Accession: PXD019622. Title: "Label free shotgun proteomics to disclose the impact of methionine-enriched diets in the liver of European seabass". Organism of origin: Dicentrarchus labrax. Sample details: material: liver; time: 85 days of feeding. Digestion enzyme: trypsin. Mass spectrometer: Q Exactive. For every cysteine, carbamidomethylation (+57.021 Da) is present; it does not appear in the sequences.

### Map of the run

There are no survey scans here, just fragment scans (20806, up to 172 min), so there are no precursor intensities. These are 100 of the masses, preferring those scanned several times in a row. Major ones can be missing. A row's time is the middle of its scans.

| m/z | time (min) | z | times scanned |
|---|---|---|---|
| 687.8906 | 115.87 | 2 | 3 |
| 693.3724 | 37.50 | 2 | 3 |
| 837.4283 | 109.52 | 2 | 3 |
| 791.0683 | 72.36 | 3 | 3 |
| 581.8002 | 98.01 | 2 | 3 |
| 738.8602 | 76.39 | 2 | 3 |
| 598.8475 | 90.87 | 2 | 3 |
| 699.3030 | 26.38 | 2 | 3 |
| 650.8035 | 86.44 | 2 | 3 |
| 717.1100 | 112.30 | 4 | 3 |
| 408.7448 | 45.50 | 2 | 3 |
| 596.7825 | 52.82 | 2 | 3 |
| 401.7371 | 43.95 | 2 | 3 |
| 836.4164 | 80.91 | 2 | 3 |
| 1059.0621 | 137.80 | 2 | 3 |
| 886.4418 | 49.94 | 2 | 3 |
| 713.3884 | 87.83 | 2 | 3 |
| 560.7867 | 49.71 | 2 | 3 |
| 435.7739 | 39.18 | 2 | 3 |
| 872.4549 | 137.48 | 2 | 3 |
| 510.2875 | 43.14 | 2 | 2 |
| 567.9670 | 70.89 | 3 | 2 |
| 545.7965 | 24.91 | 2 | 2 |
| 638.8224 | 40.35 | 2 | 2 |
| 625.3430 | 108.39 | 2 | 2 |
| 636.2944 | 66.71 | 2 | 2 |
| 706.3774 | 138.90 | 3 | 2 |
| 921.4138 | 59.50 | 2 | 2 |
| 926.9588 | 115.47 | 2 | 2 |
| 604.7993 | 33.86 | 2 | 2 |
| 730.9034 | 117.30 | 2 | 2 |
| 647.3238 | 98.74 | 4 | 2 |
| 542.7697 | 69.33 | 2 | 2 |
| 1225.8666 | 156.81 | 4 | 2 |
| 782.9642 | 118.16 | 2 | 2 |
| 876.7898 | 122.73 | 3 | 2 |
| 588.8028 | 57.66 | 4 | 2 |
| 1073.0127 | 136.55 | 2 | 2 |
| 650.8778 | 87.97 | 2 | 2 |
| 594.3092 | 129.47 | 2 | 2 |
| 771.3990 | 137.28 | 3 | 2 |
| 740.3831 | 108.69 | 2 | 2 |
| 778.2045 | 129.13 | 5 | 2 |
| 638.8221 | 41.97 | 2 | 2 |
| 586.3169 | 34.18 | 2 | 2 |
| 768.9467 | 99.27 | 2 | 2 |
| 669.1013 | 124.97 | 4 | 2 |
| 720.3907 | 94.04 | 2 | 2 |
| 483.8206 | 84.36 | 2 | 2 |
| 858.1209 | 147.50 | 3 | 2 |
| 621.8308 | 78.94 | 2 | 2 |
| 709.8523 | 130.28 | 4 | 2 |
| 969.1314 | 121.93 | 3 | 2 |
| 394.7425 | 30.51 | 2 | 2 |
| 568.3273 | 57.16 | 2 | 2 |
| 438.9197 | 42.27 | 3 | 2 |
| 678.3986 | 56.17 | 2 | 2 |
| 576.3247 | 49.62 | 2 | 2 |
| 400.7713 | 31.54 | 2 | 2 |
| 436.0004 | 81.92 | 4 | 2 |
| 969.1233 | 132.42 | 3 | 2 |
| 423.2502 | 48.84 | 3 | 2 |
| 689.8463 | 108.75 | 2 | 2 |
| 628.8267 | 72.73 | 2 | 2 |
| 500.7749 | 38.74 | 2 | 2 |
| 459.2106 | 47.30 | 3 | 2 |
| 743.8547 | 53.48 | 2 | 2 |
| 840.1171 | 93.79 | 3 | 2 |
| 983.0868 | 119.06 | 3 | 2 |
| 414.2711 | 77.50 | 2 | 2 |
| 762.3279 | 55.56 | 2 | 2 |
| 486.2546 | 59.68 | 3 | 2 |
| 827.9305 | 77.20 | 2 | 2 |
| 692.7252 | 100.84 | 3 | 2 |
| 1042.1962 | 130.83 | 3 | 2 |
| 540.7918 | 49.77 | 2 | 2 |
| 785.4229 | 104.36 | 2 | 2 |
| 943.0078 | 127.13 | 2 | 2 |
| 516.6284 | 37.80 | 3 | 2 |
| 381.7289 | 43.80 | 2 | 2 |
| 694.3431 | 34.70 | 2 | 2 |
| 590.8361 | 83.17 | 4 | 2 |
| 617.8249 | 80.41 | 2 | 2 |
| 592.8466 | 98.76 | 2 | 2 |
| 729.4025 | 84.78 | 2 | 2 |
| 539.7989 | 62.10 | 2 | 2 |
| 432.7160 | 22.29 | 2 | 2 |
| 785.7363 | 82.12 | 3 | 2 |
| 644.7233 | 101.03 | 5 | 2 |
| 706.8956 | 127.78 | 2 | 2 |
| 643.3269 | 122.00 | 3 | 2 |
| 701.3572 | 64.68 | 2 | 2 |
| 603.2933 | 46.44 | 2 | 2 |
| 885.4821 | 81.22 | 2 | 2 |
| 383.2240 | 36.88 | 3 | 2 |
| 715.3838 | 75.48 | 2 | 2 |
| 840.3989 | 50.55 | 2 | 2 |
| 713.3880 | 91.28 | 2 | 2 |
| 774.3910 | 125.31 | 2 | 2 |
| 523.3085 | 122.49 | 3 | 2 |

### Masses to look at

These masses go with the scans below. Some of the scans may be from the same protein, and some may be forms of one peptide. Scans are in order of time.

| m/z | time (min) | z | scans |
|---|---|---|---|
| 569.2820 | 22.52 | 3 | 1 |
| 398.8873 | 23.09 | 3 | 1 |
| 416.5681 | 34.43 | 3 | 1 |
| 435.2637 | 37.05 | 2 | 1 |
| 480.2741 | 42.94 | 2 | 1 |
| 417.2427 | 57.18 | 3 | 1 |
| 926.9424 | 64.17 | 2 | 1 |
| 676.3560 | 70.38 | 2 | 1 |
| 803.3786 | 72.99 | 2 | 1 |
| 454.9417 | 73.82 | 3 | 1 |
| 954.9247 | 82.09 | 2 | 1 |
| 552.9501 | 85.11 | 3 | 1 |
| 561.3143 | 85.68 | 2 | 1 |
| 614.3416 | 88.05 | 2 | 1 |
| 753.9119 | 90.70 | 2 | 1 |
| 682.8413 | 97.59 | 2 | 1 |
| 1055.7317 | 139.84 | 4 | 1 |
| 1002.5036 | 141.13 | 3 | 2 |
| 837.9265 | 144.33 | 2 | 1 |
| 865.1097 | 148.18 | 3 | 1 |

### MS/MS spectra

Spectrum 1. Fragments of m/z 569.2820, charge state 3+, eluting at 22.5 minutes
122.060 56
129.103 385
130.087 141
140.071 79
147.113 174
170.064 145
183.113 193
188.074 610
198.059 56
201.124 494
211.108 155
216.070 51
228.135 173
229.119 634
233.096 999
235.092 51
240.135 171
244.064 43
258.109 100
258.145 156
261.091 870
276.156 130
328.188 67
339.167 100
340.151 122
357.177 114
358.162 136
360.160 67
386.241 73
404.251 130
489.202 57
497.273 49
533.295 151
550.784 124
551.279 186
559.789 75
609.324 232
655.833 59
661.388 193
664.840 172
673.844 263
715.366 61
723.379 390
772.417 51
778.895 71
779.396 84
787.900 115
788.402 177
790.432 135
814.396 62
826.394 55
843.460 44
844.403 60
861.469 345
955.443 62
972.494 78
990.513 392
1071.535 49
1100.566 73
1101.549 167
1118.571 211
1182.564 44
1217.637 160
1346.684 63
Putative IDs:
  MEVEVQEAEKEKEK, 99%
Protein: 26S proteasome non-ATPase regulatory subunit 1 (psmd1, A0A8P4KFW8)
Peaks accounted for: 129.103 y1-H2O+; 130.087 y1-NH3+; 147.113 y1+; 201.124 internal EV-CO; 211.108 internal EV-H2O; 228.135 internal VQ; 229.119 internal EV; 233.096 a2+; 258.109 internal QE; 258.145 y2-H2O+; 261.091 b2+; 276.156 y2+; 328.188 internal VEV; 339.167 internal EVQ-H2O; 340.151 internal EVE-H2O; 357.177 internal EVQ; 358.162 internal EVE; 360.160 b3+; 386.241 y3-H2O+; 404.251 y3+; 489.202 b4+; 533.295 y4+; 550.784 y9-H2O++; 551.279 y9-NH3++; 559.789 y9++; 609.324 y10++; 661.388 y5+; 664.840 y11-H2O++; 673.844 y11++; 723.379 y12++; 772.417 y6-H2O+; 778.895 y13-H2O++; 779.396 y13-H2O++ iso1; 787.900 y13++; 788.402 y13++ iso1; 790.432 y6+; 843.460 y7-H2O+; 861.469 y7+; 972.494 y8-H2O+; 990.513 y8+; 1100.566 y9-H2O+; 1101.549 y9-NH3+; 1118.571 y9+; 1217.637 y10+; 1346.684 y11+

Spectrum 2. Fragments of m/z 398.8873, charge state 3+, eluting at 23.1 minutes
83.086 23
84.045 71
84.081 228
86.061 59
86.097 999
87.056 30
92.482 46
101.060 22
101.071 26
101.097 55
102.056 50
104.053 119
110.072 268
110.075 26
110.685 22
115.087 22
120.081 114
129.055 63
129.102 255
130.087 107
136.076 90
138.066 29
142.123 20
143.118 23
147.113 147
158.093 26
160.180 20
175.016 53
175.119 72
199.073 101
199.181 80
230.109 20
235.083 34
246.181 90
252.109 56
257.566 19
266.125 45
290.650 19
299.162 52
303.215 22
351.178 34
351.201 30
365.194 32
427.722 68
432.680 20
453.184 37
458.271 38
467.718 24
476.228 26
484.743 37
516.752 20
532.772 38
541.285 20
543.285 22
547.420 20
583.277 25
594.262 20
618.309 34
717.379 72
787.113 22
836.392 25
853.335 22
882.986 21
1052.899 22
Putative IDs:
  ILNHVNEEVK, 99%
Protein: Rho guanine nucleotide exchange factor (GEF) 1 (arhgef1, A0A8C4DE80)
Peaks accounted for: 84.045 E-H2O immonium; 84.081 K-NH3 immonium; 86.097 L/I immonium; 87.056 N immonium; 102.056 E immonium; 110.072 H immonium; 129.102 y1-H2O+; 130.087 y1-NH3+; 147.113 y1+; 199.181 a2+; 246.181 y2+; 252.109 internal NH; 351.178 internal NHV; 365.194 internal LNH; 427.722 y7++; 476.228 y8-NH3++; 484.743 y8++; 532.772 y9-NH3++; 541.285 y9++; 618.309 y5+; 717.379 y6+

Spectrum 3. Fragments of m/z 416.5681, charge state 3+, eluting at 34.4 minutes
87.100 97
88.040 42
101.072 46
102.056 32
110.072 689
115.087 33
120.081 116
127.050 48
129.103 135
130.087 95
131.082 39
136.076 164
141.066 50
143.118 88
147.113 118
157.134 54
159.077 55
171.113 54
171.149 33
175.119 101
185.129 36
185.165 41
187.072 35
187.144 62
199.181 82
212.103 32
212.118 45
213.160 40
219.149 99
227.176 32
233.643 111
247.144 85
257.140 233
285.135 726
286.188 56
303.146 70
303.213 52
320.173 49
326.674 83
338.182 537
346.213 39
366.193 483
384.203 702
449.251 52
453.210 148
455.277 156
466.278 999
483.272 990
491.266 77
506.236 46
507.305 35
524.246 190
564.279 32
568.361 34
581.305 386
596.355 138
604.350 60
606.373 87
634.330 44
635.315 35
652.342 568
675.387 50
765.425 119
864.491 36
Putative IDs: no reliable match

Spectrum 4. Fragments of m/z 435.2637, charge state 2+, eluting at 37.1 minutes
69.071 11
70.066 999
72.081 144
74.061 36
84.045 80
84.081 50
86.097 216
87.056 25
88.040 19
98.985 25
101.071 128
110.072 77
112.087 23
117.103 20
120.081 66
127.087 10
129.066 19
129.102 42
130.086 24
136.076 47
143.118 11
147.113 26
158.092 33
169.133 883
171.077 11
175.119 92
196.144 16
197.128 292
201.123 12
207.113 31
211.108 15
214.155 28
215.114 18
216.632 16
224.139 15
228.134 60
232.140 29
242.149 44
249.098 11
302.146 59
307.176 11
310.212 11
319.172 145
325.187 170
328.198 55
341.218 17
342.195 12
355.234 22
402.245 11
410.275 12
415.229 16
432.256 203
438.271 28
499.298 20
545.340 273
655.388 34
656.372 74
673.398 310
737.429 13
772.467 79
Putative IDs:
  PVQLISGR, 99%
Protein: Enoyl reductase (ER) domain-containing protein (LOC127357745, A0A8P4K828)
Peaks accounted for: 70.066 P immonium; 72.081 V immonium; 84.045 Q-NH3 immonium; 86.097 L/I immonium; 101.071 Q immonium; 112.087 R-NH3 immonium; 158.092 y1-NH3+; 169.133 a2+; 175.119 y1+; 197.128 b2+; 201.123 internal IS; 214.155 internal QL-CO; 215.114 y2-NH3+; 216.632 y4++; 228.134 internal VQ; 232.140 y2+; 242.149 internal QL; 302.146 y3-NH3+; 307.176 b3-H2O+; 319.172 y3+; 325.187 b3+; 328.198 y6-H2O++; 341.218 internal VQL; 355.234 internal QLI; 410.275 a4+; 415.229 y4-NH3+; 432.256 y4+; 438.271 b4+; 545.340 y5+; 655.388 y6-H2O+; 656.372 y6-NH3+; 673.398 y6+; 772.467 y7+

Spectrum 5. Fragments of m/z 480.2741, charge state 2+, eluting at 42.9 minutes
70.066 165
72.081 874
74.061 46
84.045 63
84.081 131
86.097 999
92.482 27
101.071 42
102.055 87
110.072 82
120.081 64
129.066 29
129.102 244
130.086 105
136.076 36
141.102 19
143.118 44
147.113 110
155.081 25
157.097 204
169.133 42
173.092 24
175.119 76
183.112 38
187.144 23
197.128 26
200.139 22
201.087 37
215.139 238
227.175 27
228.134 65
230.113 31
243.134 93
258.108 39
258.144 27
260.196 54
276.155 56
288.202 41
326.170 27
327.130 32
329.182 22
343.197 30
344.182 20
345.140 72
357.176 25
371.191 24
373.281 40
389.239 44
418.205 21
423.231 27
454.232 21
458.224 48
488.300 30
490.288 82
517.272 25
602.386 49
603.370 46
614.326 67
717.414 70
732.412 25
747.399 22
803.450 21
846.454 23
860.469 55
Putative IDs:
  VGAEITLEK, 99%
Protein: Extended synaptotagmin-1 (esyt1b, A0A8C4HT70)
Peaks accounted for: 72.081 V immonium; 74.061 T immonium; 84.045 E-H2O immonium; 84.081 K-NH3 immonium; 86.097 L/I immonium; 101.071 internal GA-CO; 102.055 E immonium; 129.066 internal GA; 129.102 a2+; 130.086 y1-NH3+; 147.113 y1+; 157.097 b2+; 173.092 internal AE-CO; 187.144 internal IT-CO; 197.128 internal IT-H2O; 200.139 a3+; 201.087 internal AE; 215.139 internal IT; 228.134 b3+; 243.134 internal EI; 258.108 internal GAE; 258.144 y2-H2O+; 276.155 y2+; 326.170 internal EIT-H2O; 329.182 a4+; 344.182 internal EIT; 357.176 b4+; 371.191 internal GAEI; 389.239 y3+; 490.288 y4+; 603.370 y5+; 732.412 y6+; 803.450 y7+; 860.469 y8+

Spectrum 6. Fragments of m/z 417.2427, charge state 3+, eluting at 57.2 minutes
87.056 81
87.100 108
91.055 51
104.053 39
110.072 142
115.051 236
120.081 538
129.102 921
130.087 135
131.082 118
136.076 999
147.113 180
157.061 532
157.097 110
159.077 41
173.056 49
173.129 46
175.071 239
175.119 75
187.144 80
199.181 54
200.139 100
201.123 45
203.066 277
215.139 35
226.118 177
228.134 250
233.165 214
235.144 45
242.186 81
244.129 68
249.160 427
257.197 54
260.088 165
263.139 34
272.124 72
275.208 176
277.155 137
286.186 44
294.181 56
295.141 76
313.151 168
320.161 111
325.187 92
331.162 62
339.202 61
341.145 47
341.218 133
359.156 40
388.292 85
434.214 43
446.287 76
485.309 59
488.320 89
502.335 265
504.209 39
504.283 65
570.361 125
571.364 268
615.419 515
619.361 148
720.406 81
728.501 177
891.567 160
Putative IDs:
  SDGVYIINLKK, 99%
Protein: Small ribosomal subunit protein uS2 (rpsa, K7DWA9)
Peaks accounted for: 87.056 N immonium; 129.102 y1-H2O+; 130.087 y1-NH3+; 136.076 Y immonium; 147.113 y1+; 175.071 a2+; 203.066 b2+; 257.197 y2-H2O+; 260.088 b3+; 272.124 internal DGV; 275.208 y2+; 320.161 internal GVY; 331.162 a4+; 341.145 b4-H2O+; 341.218 internal IIN; 359.156 b4+; 388.292 y3+; 446.287 y7++; 485.309 y4-NH3+; 502.335 y4+; 504.209 b5-H2O+; 504.283 internal YIIN; 615.419 y5+; 728.501 y6+; 891.567 y7+

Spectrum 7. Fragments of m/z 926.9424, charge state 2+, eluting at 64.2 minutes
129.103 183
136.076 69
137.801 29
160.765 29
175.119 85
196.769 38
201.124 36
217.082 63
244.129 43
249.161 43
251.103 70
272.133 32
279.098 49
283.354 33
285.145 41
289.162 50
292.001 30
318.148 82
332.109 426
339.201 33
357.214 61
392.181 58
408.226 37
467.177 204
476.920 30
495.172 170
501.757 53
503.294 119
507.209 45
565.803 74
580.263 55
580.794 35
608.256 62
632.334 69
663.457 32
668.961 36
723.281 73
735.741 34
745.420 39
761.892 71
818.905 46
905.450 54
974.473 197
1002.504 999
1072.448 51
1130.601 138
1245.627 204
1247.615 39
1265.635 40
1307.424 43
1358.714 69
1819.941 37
Putative IDs:
  TDDYLDKPCIETINR, 99%
Protein: Rab GDP dissociation inhibitor (A0A8C4NUK5)
Peaks accounted for: 136.076 Y immonium; 175.119 y1+; 217.082 b2+; 244.129 internal DK; 251.103 internal DY-CO; 272.133 y2-NH3+; 279.098 internal DY; 289.162 y2+; 332.109 b3+; 357.214 internal LDK; 392.181 internal DYL; 467.177 a4+; 495.172 b4+; 501.757 y8++; 503.294 y4+; 507.209 internal DDYL; 565.803 y9++; 580.263 a5+; 608.256 b5+; 632.334 y5+; 723.281 b6+; 745.420 y6+; 818.905 y13++; 905.450 y7+; 1002.504 y8+; 1130.601 y9+; 1245.627 y10+; 1358.714 y11+

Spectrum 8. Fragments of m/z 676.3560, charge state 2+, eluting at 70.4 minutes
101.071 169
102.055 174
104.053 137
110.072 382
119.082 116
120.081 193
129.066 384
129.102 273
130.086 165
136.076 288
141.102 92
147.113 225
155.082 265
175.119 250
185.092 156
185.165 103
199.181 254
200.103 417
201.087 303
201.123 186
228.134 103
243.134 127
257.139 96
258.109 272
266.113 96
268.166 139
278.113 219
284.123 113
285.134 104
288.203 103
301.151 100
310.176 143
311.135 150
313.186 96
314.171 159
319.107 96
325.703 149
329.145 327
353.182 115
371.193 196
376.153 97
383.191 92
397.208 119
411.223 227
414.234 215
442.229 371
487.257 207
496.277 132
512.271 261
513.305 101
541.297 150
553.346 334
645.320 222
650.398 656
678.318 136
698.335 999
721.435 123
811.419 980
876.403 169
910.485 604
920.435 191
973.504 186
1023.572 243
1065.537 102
Putative IDs:
  AGAELVLGETTYK, 99%
Protein: Extended synaptotagmin-1 (esyt1b, A0A8C4HT70)
Peaks accounted for: 101.071 a2+; 102.055 E immonium; 129.066 b2+; 129.102 y1-H2O+; 130.086 y1-NH3+; 136.076 Y immonium; 147.113 y1+; 200.103 b3+; 201.087 internal AE; 243.134 internal EL; 258.109 internal GAE; 301.151 a4+; 310.176 y2+; 311.135 b4-H2O+; 314.171 internal AEL; 329.145 b4+; 371.193 internal GAEL; 397.208 y7-H2O++; 411.223 y3+; 414.234 a5+; 442.229 b5+; 512.271 y4+; 513.305 a6+; 541.297 b6+; 698.335 y6+; 811.419 y7+; 910.485 y8+; 1023.572 y9+

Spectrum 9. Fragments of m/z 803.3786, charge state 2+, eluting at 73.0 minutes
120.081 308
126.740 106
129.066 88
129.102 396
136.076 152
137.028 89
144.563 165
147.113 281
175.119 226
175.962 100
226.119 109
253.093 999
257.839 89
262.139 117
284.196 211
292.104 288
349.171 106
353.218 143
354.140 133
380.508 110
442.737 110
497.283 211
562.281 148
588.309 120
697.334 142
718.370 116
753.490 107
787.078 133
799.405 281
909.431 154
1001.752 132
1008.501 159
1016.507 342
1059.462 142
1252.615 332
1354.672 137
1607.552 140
Putative IDs:
  HDTPFVFAEVNSDK, 99%
Protein: Protein-glutamine gamma-glutamyltransferase K (tgm1l1, A0A8C4HDP1)
Peaks accounted for: 120.081 F immonium; 129.102 y1-H2O+; 147.113 y1+; 253.093 b2+; 262.139 y2+; 349.171 y3+; 354.140 b3+; 562.281 y5+; 697.334 b6+; 909.431 y8+; 1008.501 y9+; 1252.615 y11+

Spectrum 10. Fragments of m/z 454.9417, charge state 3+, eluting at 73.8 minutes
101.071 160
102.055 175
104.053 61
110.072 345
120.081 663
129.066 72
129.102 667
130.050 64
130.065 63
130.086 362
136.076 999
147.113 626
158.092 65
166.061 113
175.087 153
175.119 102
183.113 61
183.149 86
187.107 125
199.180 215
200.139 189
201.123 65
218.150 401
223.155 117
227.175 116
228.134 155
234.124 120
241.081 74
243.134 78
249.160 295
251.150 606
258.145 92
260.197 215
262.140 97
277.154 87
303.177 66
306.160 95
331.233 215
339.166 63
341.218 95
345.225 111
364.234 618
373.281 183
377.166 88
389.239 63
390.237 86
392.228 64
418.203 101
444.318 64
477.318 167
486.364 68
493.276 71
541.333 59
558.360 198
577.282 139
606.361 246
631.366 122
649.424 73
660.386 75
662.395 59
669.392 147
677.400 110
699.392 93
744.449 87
Putative IDs:
  IHLLEAQNLIAK, 99%
Protein: Extended synaptotagmin-1 (esyt1b, A0A8C4HT70)
Peaks accounted for: 101.071 Q immonium; 102.055 E immonium; 110.072 H immonium; 129.102 y1-H2O+; 130.086 y1-NH3+; 147.113 y1+; 200.139 y2-H2O+; 201.123 y2-NH3+; 218.150 y2+; 223.155 a2+; 251.150 b2+; 331.233 y3+; 341.218 internal NLI; 364.234 b3+; 444.318 y4+; 477.318 b4+; 493.276 internal HLLE; 541.333 y5-NH3+; 558.360 y5+; 606.361 b5+; 669.392 y6-NH3+; 677.400 b6+

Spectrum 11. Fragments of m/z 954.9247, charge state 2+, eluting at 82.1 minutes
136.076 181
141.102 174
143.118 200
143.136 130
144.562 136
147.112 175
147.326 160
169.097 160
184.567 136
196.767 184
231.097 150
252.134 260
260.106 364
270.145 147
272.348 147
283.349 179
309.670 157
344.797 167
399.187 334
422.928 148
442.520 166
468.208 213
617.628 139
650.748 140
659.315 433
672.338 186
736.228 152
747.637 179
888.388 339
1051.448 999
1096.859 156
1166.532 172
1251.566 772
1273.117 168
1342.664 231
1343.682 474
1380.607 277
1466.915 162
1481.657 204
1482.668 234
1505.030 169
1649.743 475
Putative IDs:
  VCPATESIYNDSFYSR, 90%
Protein: Ubiquitin-like modifier-activating enzyme 6 (uba6, A0A8P4KQN2)
Peaks accounted for: 136.076 Y immonium; 252.134 internal PAT-H2O; 260.106 b2+; 270.145 internal PAT; 399.187 internal PATE; 659.315 y5+; 888.388 y7+; 1051.448 y8+; 1251.566 y10+; 1380.607 y11+; 1481.657 y12+; 1482.668 y12+ iso1; 1649.743 y14+

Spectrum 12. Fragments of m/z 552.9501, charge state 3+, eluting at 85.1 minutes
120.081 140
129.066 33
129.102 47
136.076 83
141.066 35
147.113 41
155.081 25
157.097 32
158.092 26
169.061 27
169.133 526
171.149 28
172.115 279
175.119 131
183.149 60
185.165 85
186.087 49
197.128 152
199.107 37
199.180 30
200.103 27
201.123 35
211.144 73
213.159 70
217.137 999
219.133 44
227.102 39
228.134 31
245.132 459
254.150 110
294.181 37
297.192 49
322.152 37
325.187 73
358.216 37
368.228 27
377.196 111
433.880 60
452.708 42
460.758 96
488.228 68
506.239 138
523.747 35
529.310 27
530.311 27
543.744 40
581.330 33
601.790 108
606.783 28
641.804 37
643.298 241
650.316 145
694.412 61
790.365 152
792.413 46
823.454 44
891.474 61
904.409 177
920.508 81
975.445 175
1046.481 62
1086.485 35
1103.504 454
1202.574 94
Putative IDs: none found

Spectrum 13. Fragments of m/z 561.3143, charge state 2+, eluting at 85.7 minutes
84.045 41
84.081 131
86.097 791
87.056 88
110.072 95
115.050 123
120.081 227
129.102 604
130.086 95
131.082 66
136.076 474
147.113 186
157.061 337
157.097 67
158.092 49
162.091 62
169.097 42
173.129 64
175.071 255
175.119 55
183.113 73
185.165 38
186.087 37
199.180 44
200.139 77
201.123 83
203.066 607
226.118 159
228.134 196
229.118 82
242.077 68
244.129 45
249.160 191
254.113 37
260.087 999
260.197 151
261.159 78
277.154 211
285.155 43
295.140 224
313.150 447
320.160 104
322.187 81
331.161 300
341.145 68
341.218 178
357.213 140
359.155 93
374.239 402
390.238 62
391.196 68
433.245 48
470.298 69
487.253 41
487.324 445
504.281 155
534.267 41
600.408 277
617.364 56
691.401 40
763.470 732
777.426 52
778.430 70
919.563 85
Against scan 6, the neutral mass is about 128.09 Da lighter. Shared peaks include scan 6's b2+, b3+, b4+ and y1+. Shifted by that mass: that scan's y3+ to 260.197 (y2+ here), y4+ to 374.239 (y3+ here), y5+ to 487.324 (y4+ here), y6+ to 600.408 (y5+ here), y7+ to 763.470 (y6+ here).
Putative IDs:
  SDGVYIINLK, 99%
Protein: Small ribosomal subunit protein uS2 (rpsa, K7DWA9)
Peaks accounted for: 84.081 K-NH3 immonium; 86.097 L/I immonium; 87.056 N immonium; 129.102 y1-H2O+; 130.086 y1-NH3+; 136.076 Y immonium; 147.113 y1+; 157.097 internal GV; 175.071 a2+; 200.139 internal IN-CO; 203.066 b2+; 228.134 internal IN; 242.077 b3-H2O+; 249.160 internal YI-CO; 260.087 b3+; 260.197 y2+; 277.154 internal YI; 320.160 internal GVY; 331.161 a4+; 341.145 b4-H2O+; 341.218 internal IIN; 357.213 y3-NH3+; 359.155 b4+; 374.239 y3+; 390.238 internal YII; 433.245 internal GVYI; 470.298 y4-NH3+; 487.324 y4+; 504.281 internal YIIN; 600.408 y5+; 763.470 y6+; 919.563 y8+

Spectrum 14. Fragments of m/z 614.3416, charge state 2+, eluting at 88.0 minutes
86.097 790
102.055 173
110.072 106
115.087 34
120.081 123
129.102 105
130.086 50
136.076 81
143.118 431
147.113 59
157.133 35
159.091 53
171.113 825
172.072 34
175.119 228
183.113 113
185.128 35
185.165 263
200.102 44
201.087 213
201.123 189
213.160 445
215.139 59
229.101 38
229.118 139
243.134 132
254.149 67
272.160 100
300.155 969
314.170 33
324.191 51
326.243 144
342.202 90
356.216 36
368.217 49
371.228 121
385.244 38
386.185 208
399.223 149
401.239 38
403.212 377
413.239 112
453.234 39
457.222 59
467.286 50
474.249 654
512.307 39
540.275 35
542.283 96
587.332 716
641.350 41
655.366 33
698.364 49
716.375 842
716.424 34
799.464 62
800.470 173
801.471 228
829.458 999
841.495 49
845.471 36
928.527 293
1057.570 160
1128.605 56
Putative IDs:
  VAEVLEIAPMR, 99%
Protein: NADH dehydrogenase [ubiquinone] flavoprotein 2, mitochondrial (A0A8P4GJ40)
Peaks accounted for: 86.097 L/I immonium; 102.055 E immonium; 143.118 a2+; 157.133 internal IA-CO; 171.113 b2+; 175.119 y1+; 185.128 internal IA; 185.165 internal VL-CO; 201.087 internal AE; 201.123 internal EV-CO; 213.160 internal VL; 215.139 internal LE-CO; 229.101 internal PM; 229.118 internal EV; 243.134 internal LE; 272.160 a3+; 300.155 b3+; 314.170 internal EIA; 324.191 internal EVL-H2O; 342.202 internal EVL; 356.216 internal LEI; 371.228 a4+; 386.185 y3-NH3+; 399.223 b4+; 403.212 y3+; 413.239 internal AEVL; 457.222 y4-NH3+; 474.249 y4+; 512.307 b5+; 587.332 y5+; 641.350 b6+; 698.364 y6-H2O+; 716.375 y6+; 829.458 y7+; 928.527 y8+; 1057.570 y9+; 1128.605 y10+

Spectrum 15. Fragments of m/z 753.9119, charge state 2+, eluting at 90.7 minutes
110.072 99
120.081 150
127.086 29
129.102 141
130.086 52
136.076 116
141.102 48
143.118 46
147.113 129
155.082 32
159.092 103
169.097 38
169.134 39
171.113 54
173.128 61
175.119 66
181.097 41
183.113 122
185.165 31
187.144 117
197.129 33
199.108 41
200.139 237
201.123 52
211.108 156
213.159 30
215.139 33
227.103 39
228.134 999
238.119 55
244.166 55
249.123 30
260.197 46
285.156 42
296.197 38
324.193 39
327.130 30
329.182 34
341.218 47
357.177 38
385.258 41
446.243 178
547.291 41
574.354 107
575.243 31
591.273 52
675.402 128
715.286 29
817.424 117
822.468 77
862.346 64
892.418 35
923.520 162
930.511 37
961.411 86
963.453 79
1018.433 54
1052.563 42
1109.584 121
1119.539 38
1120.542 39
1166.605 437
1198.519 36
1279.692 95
Putative IDs:
  INIGGETFTSQVIK, 99%
Protein: Extended synaptotagmin-1 (esyt1b, A0A8C4HT70)
Peaks accounted for: 120.081 F immonium; 129.102 y1-H2O+; 130.086 y1-NH3+; 143.118 internal IG-CO; 147.113 y1+; 171.113 internal IG; 185.165 internal VI-CO; 200.139 a2+; 211.108 b2-NH3+; 213.159 internal VI; 228.134 b2+; 249.123 internal TF; 260.197 y2+; 285.156 internal NIG; 324.193 b3-NH3+; 341.218 b3+; 357.177 internal IGGE; 574.354 y5+; 675.402 y6+; 822.468 y7+; 923.520 y8+; 1052.563 y9+; 1109.584 y10+; 1166.605 y11+; 1279.692 y12+

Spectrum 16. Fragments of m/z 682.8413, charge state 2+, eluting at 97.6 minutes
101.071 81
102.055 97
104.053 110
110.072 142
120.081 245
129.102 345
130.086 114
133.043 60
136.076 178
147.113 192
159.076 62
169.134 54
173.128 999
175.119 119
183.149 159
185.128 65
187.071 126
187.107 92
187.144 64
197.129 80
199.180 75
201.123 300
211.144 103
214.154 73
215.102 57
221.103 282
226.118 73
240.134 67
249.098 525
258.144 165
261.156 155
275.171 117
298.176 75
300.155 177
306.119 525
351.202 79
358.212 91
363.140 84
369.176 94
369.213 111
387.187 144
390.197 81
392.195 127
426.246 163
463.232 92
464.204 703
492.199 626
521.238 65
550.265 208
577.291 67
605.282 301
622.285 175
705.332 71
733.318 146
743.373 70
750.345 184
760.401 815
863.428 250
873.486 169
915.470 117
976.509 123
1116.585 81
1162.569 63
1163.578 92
Putative IDs:
  (pyro)-QHGWLPISAMNK, 99%
Protein: NADH dehydrogenase [ubiquinone] flavoprotein 2, mitochondrial (A0A8P4GJ40)
Peaks accounted for: 101.071 Q immonium; 104.053 M immonium; 110.072 H immonium; 129.102 y1-H2O+; 130.086 y1-NH3+; 147.113 y1+; 221.103 a2+; 249.098 b2+; 261.156 y2+; 298.176 internal PIS; 306.119 b3+; 369.213 internal PISA; 392.195 y3+; 463.232 y4+; 464.204 a4+; 492.199 b4+; 550.265 y5+; 577.291 a5+; 605.282 b5+; 743.373 y7-NH3+; 760.401 y7+; 873.486 y8+; 1116.585 y10+

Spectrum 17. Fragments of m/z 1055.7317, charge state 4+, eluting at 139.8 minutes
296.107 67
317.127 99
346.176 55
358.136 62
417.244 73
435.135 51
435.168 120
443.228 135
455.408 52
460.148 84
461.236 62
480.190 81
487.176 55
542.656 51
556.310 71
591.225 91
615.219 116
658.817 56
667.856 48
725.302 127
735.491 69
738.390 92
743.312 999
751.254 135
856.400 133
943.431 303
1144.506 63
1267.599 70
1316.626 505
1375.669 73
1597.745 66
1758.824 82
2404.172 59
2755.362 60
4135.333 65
Putative IDs:
  QMGYQCYLNFFDLRDPQQIEDNQPYLSIPCSDHK, 60%
Protein: Serine-threonine kinase receptor-associated protein (A0A8C4NTU9), if the peptide is right
Peaks accounted for: 317.127 b3+; 358.136 internal DNQ; 460.148 internal PCSD; 461.236 internal PYLS; 480.190 b4+; 487.176 internal EDNQ; 591.225 b5-NH3+; 615.219 internal YQCY; 658.817 y11++; 725.302 y6-H2O+; 743.312 y6+; 751.254 b6-NH3+; 856.400 y7+; 943.431 y8+; 1144.506 b18-NH3++; 1316.626 y11+

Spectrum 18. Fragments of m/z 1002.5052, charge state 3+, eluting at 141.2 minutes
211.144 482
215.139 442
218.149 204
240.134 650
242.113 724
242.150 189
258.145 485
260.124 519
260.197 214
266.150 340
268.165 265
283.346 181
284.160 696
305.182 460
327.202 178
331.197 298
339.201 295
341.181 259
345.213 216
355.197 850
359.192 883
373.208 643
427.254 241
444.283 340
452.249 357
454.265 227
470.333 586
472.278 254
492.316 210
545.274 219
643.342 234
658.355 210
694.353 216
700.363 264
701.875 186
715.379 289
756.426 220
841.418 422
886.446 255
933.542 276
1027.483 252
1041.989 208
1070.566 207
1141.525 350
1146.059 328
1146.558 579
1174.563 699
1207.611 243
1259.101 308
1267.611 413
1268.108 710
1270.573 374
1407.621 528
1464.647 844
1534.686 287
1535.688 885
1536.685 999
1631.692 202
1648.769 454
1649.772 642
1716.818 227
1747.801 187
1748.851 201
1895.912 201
Putative IDs:
  ITSAVWGPLGEFVIAGHENGEFNQFSAK, 90%
Protein: Serine-threonine kinase receptor-associated protein (A0A8C4NTU9)
Peaks accounted for: 211.144 internal PL; 215.139 b2+; 218.149 y2+; 240.134 internal SAV-H2O; 242.113 internal TSA-H2O; 242.150 internal IAG; 258.145 internal SAV; 260.124 internal TSA; 268.165 internal GPL; 284.160 b3-H2O+; 305.182 y3+; 345.213 a4+; 355.197 b4-H2O+; 359.192 internal TSAV; 373.208 b4+; 444.283 a5+; 452.249 y4+; 454.265 b5-H2O+; 472.278 b5+; 643.342 internal PLGEFV; 658.355 b6+; 694.353 y6+; 715.379 b7+; 841.418 y7+; 1027.483 y9+; 1141.525 y10+; 1146.059 y21++; 1146.558 y21++ iso1; 1174.563 y22++; 1259.101 y23-NH3++; 1267.611 y23++; 1268.108 y23++ iso1; 1270.573 y11+; 1407.621 y12+; 1464.647 y13+; 1535.688 y14+; 1536.685 y14+ iso1; 1648.769 y15+; 1649.772 y15+ iso1

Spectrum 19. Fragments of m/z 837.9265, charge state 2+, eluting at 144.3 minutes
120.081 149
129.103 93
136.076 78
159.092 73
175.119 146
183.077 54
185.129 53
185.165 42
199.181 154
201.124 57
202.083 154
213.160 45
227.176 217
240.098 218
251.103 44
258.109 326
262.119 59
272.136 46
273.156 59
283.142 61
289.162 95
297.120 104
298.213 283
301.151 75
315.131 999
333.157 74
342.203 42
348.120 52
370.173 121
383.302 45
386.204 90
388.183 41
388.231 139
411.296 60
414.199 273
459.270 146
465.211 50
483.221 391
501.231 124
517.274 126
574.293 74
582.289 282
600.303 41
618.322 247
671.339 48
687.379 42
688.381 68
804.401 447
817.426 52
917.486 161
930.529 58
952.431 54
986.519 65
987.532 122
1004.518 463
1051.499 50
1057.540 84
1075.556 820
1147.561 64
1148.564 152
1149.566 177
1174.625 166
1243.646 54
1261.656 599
Putative IDs:
  (ac)-ASGGVSVASLWTEVNR, 99%
Protein: Signal recognition particle subunit SRP72 (srp72, A0A8C4EPP8)
Peaks accounted for: 159.092 W immonium; 175.119 y1+; 183.077 b2-H2O+; 201.124 internal SL; 202.083 internal SGG; 240.098 b3-H2O+; 258.109 b3+; 272.136 y2-NH3+; 289.162 y2+; 297.120 b4-H2O+; 301.151 internal SGGV; 315.131 b4+; 386.204 a5+; 388.231 y3+; 414.199 b5+; 483.221 b6-H2O+; 501.231 b6+; 517.274 y4+; 582.289 b7-H2O+; 600.303 b7+; 618.322 y5+; 671.339 b8+; 804.401 y6+; 917.486 y7+; 1004.518 y8+; 1057.540 b11+; 1075.556 y9+; 1174.625 y10+; 1243.646 y11-H2O+; 1261.656 y11+

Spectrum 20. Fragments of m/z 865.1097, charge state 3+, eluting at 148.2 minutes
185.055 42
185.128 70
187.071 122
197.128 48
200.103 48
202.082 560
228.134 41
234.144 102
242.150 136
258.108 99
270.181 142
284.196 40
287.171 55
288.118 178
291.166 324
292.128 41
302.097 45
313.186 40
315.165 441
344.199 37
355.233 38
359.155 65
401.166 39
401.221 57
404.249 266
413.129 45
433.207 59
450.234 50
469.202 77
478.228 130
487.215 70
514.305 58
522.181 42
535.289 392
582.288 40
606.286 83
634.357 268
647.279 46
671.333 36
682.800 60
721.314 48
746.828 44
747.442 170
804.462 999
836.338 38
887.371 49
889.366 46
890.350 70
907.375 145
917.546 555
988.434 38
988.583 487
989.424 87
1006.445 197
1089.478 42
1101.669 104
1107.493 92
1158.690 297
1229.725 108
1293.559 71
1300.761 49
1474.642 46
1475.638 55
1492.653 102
Putative IDs:
  SNLYQDDAVTGEAAGLALGLVMLGSK, 99%
Protein: 26S proteasome non-ATPase regulatory subunit 1 (psmd1, A0A8P4KFW8)
Peaks accounted for: 185.055 b2-NH3+; 185.128 internal LA; 187.071 internal DA; 200.103 internal AAG; 202.082 b2+; 228.134 internal NL; 234.144 y2+; 242.150 internal AGL; 258.108 internal GEA; 270.181 internal GLV; 284.196 internal LGL; 287.171 a3+; 288.118 internal TGE; 291.166 y3+; 292.128 internal YQ; 302.097 internal DDA; 313.186 internal AAGL; 315.165 b3+; 344.199 internal LVM; 355.233 internal GLAL; 359.155 internal TGEA; 401.166 internal DDAV; 401.221 internal GLVM; 404.249 y4+; 450.234 a4+; 478.228 b4+; 522.181 internal YQDD; 535.289 y5+; 606.286 b5+; 634.357 y6+; 721.314 b6+; 747.442 y7+; 804.462 y8+; 836.338 b7+; 889.366 b8-H2O+; 890.350 b8-NH3+; 907.375 b8+; 917.546 y9+; 988.434 b9-H2O+; 988.583 y10+; 989.424 b9-NH3+; 1006.445 b9+; 1089.478 b10-H2O+; 1101.669 y11+; 1107.493 b10+; 1158.690 y12+; 1229.725 y13+; 1293.559 b12+; 1300.761 y14+; 1474.642 b15-H2O+; 1475.638 b15-H2O+ iso1; 1492.653 b15+

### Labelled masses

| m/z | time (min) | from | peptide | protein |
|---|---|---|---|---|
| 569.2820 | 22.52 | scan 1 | MEVEVQEAEKEKEK | psmd1 |
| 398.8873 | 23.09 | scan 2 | ILNHVNEEVK | arhgef1 |
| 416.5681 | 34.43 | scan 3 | unlabelled | - |
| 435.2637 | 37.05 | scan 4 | PVQLISGR | Enoyl reductase (ER) domain-containing protein (A0A8P4K828) |
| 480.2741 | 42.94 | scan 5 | VGAEITLEK | esyt1b |
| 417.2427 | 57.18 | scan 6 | SDGVYIINLKK | rpsa |
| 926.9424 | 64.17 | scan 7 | TDDYLDKPCIETINR | Rab GDP dissociation inhibitor (A0A8C4NUK5) |
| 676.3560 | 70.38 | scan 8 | AGAELVLGETTYK | esyt1b |
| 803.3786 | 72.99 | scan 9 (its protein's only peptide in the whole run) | HDTPFVFAEVNSDK | tgm1l1 (rests on one peptide) |
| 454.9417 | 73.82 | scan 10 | IHLLEAQNLIAK | esyt1b |
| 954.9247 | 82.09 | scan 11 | VCPATESIYNDSFYSR | uba6 |
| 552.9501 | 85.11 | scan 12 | unlabelled | - |
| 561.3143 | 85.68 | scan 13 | SDGVYIINLK | rpsa |
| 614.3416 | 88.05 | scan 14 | VAEVLEIAPMR | NADH dehydrogenase [ubiquinone] flavoprotein 2, mitochondrial (A0A8P4GJ40) |
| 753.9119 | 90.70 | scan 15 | INIGGETFTSQVIK | esyt1b |
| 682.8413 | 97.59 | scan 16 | (pyro)-QHGWLPISAMNK | NADH dehydrogenase [ubiquinone] flavoprotein 2, mitochondrial (A0A8P4GJ40) |
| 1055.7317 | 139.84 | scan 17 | QMGYQCYLNFFDLRDPQQIEDNQPYLSIPCSDHK (uncertain) | Serine-threonine kinase receptor-associated protein (A0A8C4NTU9), if the peptide is right |
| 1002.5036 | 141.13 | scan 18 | ITSAVWGPLGEFVIAGHENGEFNQFSAK | Serine-threonine kinase receptor-associated protein (A0A8C4NTU9) |
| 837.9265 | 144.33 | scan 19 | (ac)-ASGGVSVASLWTEVNR | srp72 |
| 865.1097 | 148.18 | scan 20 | SNLYQDDAVTGEAAGLALGLVMLGSK | psmd1 |

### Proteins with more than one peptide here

- Scans 1 and 20: 2 peptides of 26S proteasome non-ATPase regulatory subunit 1 (psmd1, A0A8P4KFW8). These scans cover residues 500-525 and 855-868 of its 977 residues.
- Scans 5, 8, 10 and 15: 4 peptides of Extended synaptotagmin-1 (esyt1b, A0A8C4HT70). These scans cover residues 658-671, 800-808, 1426-1437 and 1596-1608 of its 1841 residues.
- Scans 6 and 13: 2 peptides of Small ribosomal subunit protein uS2 (rpsa, K7DWA9). These scans cover residues 43-53 of its 305 residues.
- Scans 14 and 16: 2 peptides of NADH dehydrogenase [ubiquinone] flavoprotein 2, mitochondrial (A0A8P4GJ40). These scans cover residues 71-93 of its 231 residues.